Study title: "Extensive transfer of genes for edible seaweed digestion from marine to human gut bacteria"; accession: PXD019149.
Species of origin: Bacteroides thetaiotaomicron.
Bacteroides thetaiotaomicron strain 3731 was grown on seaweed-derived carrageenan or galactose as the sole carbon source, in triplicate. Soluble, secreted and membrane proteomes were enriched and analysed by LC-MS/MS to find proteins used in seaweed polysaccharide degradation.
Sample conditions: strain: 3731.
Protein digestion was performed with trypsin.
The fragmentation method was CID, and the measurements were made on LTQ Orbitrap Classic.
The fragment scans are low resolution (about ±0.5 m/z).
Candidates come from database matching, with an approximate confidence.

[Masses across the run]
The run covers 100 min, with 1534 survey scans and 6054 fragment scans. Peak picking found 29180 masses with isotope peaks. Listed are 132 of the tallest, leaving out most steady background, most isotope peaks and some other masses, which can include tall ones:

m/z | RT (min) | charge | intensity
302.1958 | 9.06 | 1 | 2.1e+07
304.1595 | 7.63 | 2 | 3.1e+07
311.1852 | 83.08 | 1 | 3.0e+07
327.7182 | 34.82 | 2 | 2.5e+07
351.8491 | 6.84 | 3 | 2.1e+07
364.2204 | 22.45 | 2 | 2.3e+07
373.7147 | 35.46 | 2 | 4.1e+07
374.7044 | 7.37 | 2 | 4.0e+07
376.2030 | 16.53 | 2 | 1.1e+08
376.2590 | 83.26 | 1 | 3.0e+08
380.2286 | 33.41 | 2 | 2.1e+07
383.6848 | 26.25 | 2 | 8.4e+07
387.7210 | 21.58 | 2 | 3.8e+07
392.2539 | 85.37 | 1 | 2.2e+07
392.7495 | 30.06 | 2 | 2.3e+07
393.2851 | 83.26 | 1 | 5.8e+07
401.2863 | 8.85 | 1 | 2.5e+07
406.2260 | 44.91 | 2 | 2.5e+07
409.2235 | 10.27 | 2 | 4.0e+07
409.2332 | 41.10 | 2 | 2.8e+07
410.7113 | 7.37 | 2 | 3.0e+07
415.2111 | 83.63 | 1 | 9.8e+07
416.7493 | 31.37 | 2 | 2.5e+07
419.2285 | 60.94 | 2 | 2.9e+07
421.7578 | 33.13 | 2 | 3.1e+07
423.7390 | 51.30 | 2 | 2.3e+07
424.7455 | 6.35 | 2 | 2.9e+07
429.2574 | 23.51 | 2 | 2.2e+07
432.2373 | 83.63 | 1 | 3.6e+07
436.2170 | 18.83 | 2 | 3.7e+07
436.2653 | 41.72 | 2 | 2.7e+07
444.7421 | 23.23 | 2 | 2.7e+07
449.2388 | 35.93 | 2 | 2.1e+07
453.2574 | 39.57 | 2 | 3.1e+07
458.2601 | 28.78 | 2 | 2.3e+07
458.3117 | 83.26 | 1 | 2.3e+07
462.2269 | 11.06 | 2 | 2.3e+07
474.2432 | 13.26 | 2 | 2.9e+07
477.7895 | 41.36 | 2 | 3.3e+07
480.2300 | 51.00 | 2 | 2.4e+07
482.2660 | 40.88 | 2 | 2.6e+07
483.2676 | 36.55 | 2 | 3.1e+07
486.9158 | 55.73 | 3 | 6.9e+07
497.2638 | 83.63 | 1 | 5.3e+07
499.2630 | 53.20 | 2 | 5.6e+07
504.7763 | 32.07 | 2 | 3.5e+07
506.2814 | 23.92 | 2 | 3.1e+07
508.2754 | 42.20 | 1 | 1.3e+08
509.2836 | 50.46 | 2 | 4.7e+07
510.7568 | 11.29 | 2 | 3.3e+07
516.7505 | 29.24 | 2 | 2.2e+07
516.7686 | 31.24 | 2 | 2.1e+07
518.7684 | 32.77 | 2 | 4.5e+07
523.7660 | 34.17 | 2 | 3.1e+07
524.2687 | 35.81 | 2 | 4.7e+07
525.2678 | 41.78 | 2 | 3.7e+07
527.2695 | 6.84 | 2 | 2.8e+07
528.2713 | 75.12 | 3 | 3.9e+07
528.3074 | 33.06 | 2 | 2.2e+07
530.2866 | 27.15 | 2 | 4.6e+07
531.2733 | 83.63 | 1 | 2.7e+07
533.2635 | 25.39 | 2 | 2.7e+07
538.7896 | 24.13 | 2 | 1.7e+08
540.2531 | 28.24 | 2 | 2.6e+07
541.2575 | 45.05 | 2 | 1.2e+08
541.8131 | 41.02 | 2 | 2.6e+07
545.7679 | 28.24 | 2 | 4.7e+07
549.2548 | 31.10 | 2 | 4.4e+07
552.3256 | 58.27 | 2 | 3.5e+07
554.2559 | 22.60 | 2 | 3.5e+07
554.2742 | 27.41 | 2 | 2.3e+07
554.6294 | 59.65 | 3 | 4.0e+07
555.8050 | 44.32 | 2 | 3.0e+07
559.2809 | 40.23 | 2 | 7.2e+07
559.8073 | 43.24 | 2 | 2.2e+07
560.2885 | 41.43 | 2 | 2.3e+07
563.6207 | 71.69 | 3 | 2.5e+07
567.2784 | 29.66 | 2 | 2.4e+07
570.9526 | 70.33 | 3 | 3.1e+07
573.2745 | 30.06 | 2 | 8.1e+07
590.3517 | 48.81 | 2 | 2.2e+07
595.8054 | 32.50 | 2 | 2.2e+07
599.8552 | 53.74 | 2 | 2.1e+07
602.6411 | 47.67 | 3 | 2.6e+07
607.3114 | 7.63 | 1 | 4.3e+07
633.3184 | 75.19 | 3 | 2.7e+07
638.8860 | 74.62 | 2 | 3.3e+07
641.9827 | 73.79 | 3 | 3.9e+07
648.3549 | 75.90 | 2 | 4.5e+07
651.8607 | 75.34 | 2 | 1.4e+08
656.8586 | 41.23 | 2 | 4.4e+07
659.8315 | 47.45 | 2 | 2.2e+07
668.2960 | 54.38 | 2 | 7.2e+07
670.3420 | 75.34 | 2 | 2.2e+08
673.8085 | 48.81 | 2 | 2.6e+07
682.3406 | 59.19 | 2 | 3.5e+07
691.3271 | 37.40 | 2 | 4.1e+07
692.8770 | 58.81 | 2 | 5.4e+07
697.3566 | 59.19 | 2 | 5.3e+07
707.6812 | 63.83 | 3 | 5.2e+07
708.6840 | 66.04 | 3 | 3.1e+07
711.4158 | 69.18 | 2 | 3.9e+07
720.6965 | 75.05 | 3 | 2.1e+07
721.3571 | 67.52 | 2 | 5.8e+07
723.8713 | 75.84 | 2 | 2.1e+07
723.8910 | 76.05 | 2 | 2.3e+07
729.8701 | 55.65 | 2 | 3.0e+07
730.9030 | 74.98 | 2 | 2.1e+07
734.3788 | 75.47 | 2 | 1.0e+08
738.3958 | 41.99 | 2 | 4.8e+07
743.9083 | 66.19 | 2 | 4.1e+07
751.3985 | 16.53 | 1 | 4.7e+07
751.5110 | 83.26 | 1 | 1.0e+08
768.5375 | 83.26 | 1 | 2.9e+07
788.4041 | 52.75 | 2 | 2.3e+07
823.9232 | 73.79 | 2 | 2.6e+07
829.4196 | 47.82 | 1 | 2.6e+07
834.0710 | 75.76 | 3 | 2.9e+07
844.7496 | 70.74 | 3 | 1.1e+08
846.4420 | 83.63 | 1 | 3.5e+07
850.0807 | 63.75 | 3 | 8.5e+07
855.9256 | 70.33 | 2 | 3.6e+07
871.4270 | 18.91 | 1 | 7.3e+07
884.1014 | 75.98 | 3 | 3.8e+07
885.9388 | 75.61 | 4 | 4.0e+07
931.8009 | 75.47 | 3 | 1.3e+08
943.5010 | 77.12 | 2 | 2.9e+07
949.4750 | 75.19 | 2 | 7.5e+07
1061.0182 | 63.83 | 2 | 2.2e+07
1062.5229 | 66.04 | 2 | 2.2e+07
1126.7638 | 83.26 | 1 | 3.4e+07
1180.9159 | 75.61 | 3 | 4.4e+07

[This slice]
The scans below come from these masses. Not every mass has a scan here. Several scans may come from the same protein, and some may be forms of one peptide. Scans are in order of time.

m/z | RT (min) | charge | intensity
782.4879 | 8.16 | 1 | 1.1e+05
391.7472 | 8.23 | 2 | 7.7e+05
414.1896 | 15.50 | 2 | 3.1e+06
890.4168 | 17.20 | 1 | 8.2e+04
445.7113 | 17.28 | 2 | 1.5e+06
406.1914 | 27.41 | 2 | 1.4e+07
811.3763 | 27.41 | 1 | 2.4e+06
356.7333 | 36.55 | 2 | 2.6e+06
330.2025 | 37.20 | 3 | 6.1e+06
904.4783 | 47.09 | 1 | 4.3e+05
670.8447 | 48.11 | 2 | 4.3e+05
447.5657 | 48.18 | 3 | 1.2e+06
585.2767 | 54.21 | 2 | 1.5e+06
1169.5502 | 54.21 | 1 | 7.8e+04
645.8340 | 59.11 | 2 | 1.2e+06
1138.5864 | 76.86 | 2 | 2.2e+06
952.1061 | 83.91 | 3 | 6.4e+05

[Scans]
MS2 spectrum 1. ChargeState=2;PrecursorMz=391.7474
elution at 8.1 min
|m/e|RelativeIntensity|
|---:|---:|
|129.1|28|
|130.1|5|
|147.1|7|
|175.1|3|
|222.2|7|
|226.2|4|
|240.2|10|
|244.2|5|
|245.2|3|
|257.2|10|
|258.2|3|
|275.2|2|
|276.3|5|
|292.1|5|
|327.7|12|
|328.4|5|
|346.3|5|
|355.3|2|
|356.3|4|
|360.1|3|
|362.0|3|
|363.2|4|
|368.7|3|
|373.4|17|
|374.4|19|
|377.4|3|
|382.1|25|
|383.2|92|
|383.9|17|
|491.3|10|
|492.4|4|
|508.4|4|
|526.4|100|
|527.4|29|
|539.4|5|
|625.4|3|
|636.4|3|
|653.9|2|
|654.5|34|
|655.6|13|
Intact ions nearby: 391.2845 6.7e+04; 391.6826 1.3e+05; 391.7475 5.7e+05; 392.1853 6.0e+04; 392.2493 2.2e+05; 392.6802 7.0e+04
First choice: KKPGQPK, probability 0.95
From: Small ribosomal subunit protein uS9 (rpsI, Q8A0Z5)
Ion assignments: 129.1 -> y(1)-H2O, 147.1 -> y(1), 226.2 -> y(2)-H2O, 240.2 -> b(2)-NH3, 244.2 -> y(2), 257.2 -> b(2), 327.7 -> y(6) 2+, 355.3 -> y(3)-NH3, 383.2 -> prec-H2O 2+, 526.4 -> y(5), 527.4 -> y(5) 13C, 539.4 -> b(5), 636.4 -> b(6), 654.5 -> y(6), 655.6 -> y(6) 13C

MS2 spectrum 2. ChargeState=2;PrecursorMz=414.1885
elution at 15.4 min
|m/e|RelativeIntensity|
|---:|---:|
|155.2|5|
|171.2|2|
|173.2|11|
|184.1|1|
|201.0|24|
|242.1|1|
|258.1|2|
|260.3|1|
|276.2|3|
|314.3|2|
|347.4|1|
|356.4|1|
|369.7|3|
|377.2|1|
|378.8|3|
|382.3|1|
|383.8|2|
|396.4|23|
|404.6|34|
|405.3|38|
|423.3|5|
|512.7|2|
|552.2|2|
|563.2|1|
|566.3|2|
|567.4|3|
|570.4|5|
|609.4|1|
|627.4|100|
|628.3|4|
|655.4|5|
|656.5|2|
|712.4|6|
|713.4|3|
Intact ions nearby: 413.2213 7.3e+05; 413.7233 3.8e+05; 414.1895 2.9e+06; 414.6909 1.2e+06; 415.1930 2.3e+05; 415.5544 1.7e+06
First choice: AEGFM(ox)TR, probability 0.99
From: Small ribosomal subunit protein uS9 (rpsI, Q8A0Z5)
Ion assignments: 173.2 -> a(2), 201.0 -> b(2), 276.2 -> y(2), 369.7 -> y(6)-H2O 2+, 378.8 -> y(6) 2+, 405.3 -> prec-H2O 2+, 423.3 -> y(3), 570.4 -> y(4), 627.4 -> y(5), 628.3 -> y(5) 13C

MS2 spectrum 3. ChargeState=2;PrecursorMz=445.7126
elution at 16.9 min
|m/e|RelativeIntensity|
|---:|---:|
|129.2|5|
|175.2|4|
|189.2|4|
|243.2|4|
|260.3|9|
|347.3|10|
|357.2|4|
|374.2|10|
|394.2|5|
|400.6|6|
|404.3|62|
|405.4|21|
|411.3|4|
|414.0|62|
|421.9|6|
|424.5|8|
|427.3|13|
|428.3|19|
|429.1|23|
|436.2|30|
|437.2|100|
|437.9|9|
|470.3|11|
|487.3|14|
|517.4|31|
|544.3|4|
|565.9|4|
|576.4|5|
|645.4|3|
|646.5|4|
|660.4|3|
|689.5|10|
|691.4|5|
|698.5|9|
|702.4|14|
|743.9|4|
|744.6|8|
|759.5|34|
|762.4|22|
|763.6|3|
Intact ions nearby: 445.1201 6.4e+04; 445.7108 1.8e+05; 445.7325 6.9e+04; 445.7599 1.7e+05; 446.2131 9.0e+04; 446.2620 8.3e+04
First choice: MGGQLGGDR, probability 0.99
From: Large ribosomal subunit protein uL3 (rplC, Q8A476)
Ion assignments: 175.2 -> y(1), 189.2 -> b(2), 347.3 -> y(3), 357.2 -> b(4)-NH3, 374.2 -> b(4), 404.3 -> y(4), 405.4 -> y(4) 13C, 437.2 -> prec-H2O 2+, 470.3 -> b(5)-NH3, 487.3 -> b(5), 517.4 -> y(5), 544.3 -> b(6), 645.4 -> y(6), 702.4 -> y(7), 759.5 -> y(8)

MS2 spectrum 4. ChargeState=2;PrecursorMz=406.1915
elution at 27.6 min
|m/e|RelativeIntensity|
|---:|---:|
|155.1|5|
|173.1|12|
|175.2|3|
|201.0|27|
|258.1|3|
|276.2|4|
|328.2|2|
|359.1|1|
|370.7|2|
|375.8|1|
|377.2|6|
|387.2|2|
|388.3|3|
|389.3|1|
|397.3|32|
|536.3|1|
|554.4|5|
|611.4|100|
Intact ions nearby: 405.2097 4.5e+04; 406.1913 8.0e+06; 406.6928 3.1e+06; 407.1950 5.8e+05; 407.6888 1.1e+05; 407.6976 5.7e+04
Relative to scan 2, the neutral mass is about 15.99 Da lighter. Shared peaks include that scan's b(2) and y(2). Moved by the same mass: that scan's y(4) to 554.4, y(5) to 611.4.
First choice: AEGFMTR, probability 0.99
From: Small ribosomal subunit protein uS9 (rpsI, Q8A0Z5)
Ion assignments: 173.1 -> a(2), 175.2 -> y(1), 201.0 -> b(2), 258.1 -> b(3), 276.2 -> y(2), 377.2 -> a(4), 397.3 -> prec-H2O 2+, 554.4 -> y(4), 611.4 -> y(5)

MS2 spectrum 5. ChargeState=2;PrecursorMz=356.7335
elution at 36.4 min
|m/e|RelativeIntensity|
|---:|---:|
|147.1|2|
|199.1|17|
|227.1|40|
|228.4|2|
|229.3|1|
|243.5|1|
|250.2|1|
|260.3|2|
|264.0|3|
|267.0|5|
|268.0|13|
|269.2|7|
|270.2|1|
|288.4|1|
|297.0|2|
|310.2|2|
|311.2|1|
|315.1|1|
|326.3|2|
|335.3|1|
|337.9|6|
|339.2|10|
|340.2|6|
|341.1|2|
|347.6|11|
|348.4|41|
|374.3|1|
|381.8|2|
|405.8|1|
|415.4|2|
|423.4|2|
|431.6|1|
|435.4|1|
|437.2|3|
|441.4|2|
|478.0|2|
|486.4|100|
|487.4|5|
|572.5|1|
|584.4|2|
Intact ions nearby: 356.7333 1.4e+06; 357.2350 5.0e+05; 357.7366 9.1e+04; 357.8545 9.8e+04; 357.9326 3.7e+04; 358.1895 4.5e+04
First choice: unassigned

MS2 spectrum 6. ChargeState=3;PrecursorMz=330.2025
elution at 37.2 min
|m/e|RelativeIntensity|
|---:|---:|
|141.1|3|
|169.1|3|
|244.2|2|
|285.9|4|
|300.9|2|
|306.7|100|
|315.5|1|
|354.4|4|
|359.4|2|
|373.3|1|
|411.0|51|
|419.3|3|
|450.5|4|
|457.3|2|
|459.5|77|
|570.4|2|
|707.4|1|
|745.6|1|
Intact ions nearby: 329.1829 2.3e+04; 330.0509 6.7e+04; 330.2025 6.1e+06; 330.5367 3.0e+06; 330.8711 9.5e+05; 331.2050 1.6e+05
First choice: KNLTLMIR, probability 0.30
From: Glycoside hydrolase family 127 protein (KQP74_08900, A0AB38UIZ4), if the peptide is right
Ion assignments: 285.9 -> b(5) 2+, 419.3 -> y(3), 457.3 -> b(4), 570.4 -> b(5)

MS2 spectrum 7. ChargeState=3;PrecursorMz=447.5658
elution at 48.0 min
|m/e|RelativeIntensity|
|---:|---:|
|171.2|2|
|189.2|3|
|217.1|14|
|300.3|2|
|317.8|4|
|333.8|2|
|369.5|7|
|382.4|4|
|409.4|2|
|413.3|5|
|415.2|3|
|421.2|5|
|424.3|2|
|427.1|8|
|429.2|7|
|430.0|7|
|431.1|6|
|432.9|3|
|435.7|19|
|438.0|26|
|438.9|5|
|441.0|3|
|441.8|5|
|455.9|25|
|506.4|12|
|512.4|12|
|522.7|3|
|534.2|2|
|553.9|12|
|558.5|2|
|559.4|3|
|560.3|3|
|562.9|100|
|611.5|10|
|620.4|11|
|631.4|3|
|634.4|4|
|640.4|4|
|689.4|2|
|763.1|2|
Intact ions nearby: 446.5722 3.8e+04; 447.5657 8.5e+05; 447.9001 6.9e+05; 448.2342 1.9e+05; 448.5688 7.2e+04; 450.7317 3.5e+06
First choice: TDTIFEKPSFR, probability 0.99
From: Abasic site processing protein (KQP74_11175, A0AB38UKA3)
Ion assignments: 217.1 -> b(2), 317.8 -> y(5) 2+, 382.4 -> y(6) 2+, 413.3 -> b(4)-H2O, 455.9 -> y(7) 2+, 506.4 -> y(4), 512.4 -> y(8) 2+, 553.9 -> y(9)-H2O 2+, 562.9 -> y(9) 2+, 611.5 -> y(10)-H2O 2+, 620.4 -> y(10) 2+, 634.4 -> y(5)

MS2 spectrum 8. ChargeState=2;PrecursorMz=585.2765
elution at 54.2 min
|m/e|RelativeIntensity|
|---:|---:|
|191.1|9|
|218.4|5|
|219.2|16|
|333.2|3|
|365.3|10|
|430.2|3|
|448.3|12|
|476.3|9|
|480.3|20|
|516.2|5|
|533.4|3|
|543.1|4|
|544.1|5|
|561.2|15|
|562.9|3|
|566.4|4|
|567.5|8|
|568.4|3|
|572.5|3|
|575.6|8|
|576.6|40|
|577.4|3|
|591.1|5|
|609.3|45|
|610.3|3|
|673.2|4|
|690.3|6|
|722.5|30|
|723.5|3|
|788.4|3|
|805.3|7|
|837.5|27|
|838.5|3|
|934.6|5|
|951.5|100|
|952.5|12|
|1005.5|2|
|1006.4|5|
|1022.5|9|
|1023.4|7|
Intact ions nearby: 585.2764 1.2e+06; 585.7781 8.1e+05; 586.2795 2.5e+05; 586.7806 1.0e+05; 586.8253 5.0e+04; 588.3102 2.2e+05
First choice: FANDLEDFAK, probability 0.99
From: Translation initiation factor IF-3 (infC, Q8AAP1)
Ion assignments: 191.1 -> a(2), 218.4 -> y(2), 219.2 -> b(2), 333.2 -> b(3), 365.3 -> y(3), 430.2 -> b(4)-H2O, 448.3 -> b(4), 476.3 -> y(8) 2+, 480.3 -> y(4), 533.4 -> a(5), 561.2 -> b(5), 576.6 -> prec-H2O 2+, 609.3 -> y(5), 610.3 -> y(5) 13C, 690.3 -> b(6), 722.5 -> y(6), 723.5 -> y(6) 13C, 788.4 -> b(7)-NH3, 805.3 -> b(7), 837.5 -> y(7), 838.5 -> y(7) 13C, 951.5 -> y(8), 952.5 -> b(8), 1022.5 -> y(9)

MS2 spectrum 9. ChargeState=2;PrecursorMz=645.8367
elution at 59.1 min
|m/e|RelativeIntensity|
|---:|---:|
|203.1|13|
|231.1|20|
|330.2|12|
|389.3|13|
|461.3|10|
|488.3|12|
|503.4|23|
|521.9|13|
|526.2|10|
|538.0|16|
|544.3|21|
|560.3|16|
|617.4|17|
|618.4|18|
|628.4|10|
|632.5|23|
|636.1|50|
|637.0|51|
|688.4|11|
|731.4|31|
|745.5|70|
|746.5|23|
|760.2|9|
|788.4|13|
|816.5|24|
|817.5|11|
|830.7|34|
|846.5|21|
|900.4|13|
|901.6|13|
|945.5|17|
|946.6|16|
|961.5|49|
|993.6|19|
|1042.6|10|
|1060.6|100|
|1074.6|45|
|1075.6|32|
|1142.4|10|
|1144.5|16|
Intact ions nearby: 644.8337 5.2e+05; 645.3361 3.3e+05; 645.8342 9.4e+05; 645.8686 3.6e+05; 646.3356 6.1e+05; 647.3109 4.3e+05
First choice: MVVDTLENLEK, probability 0.99
From: Beta-D-galactosidase (tabA, A0A174R2Q3)
Ion assignments: 203.1 -> a(2), 231.1 -> b(2), 330.2 -> b(3), 389.3 -> y(3), 503.4 -> y(4), 632.5 -> y(5), 637.0 -> prec-H2O 2+, 745.5 -> y(6), 746.5 -> y(6) 13C, 788.4 -> b(7), 846.5 -> y(7), 961.5 -> y(8), 1042.6 -> y(9)-H2O, 1060.6 -> y(9), 1144.5 -> b(10)

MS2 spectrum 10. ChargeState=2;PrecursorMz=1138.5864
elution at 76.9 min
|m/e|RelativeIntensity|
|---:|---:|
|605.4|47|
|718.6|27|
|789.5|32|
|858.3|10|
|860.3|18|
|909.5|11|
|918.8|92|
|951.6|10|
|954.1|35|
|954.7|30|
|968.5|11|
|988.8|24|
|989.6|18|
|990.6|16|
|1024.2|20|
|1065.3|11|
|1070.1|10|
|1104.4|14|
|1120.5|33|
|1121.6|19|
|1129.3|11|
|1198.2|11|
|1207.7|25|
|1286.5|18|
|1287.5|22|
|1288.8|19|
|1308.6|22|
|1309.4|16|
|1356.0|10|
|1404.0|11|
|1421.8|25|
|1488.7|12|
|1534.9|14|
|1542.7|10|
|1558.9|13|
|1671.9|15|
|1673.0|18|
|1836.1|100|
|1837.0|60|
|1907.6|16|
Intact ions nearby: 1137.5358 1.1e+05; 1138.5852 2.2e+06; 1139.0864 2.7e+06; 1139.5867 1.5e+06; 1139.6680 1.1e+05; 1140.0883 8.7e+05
First choice: ANAIAPGFILTDMTAALSDEVR, probability 0.90
From: 3-oxoacyl-[acyl-carrier-protein] reductase (fabG, A0A0N7IAW6)
Ion assignments: 605.4 -> y(5), 718.6 -> y(6), 789.5 -> y(7), 909.5 -> y(17)-H2O 2+, 918.8 -> y(17) 2+, 951.6 -> b(10)-NH3, 954.1 -> y(18) 2+, 1207.7 -> y(11), 1308.6 -> y(12), 1421.8 -> y(13), 1534.9 -> y(14), 1558.9 -> b(16), 1671.9 -> b(17), 1673.0 -> b(17) 13C, 1836.1 -> y(17), 1837.0 -> y(17) 13C

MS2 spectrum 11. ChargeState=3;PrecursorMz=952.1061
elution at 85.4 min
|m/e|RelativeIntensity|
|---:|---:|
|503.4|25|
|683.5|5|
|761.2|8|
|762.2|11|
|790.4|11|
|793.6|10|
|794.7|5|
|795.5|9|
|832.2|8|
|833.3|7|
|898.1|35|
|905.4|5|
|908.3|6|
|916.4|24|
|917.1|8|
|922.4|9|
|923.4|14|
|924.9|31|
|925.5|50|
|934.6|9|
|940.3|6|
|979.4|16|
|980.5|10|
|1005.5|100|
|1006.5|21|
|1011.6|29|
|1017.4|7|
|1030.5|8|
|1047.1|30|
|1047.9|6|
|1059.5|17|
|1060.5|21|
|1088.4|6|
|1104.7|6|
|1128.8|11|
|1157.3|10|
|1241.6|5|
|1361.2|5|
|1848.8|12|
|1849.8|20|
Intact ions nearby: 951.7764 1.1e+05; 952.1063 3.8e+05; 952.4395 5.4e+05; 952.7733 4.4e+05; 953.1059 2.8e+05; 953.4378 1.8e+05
First choice: no confident match

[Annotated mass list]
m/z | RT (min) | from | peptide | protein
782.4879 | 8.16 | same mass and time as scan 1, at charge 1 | KKPGQPK | rpsI
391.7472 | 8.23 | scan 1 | KKPGQPK | rpsI
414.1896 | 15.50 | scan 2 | AEGFM(ox)TR | rpsI
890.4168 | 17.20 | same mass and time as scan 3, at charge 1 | MGGQLGGDR | rplC
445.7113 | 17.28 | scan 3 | MGGQLGGDR | rplC
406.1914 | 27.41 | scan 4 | AEGFMTR | rpsI
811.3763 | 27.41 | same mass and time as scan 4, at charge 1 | AEGFMTR | rpsI
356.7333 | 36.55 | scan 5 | unknown | -
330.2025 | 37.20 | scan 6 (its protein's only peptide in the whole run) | KNLTLMIR (only a guess) | Glycoside hydrolase family 127 protein (A0AB38UIZ4), if the peptide is right (rests on one peptide)
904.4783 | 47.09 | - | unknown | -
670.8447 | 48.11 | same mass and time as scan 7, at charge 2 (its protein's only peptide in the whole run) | TDTIFEKPSFR | Abasic site processing protein (A0AB38UKA3) (rests on one peptide)
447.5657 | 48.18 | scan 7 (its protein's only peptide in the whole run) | TDTIFEKPSFR | Abasic site processing protein (A0AB38UKA3) (rests on one peptide)
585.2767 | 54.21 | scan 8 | FANDLEDFAK | infC
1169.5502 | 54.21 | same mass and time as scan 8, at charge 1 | FANDLEDFAK | infC
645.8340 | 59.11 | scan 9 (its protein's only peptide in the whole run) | MVVDTLENLEK | tabA (rests on one peptide)
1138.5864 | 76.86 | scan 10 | ANAIAPGFILTDMTAALSDEVR | fabG
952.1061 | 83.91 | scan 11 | unknown | -

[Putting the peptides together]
- Scans 1, 2 and 4: 2 peptides of Small ribosomal subunit protein uS9 (rpsI, Q8A0Z5). These scans cover residues 98-104 and 112-118 of its 128 residues.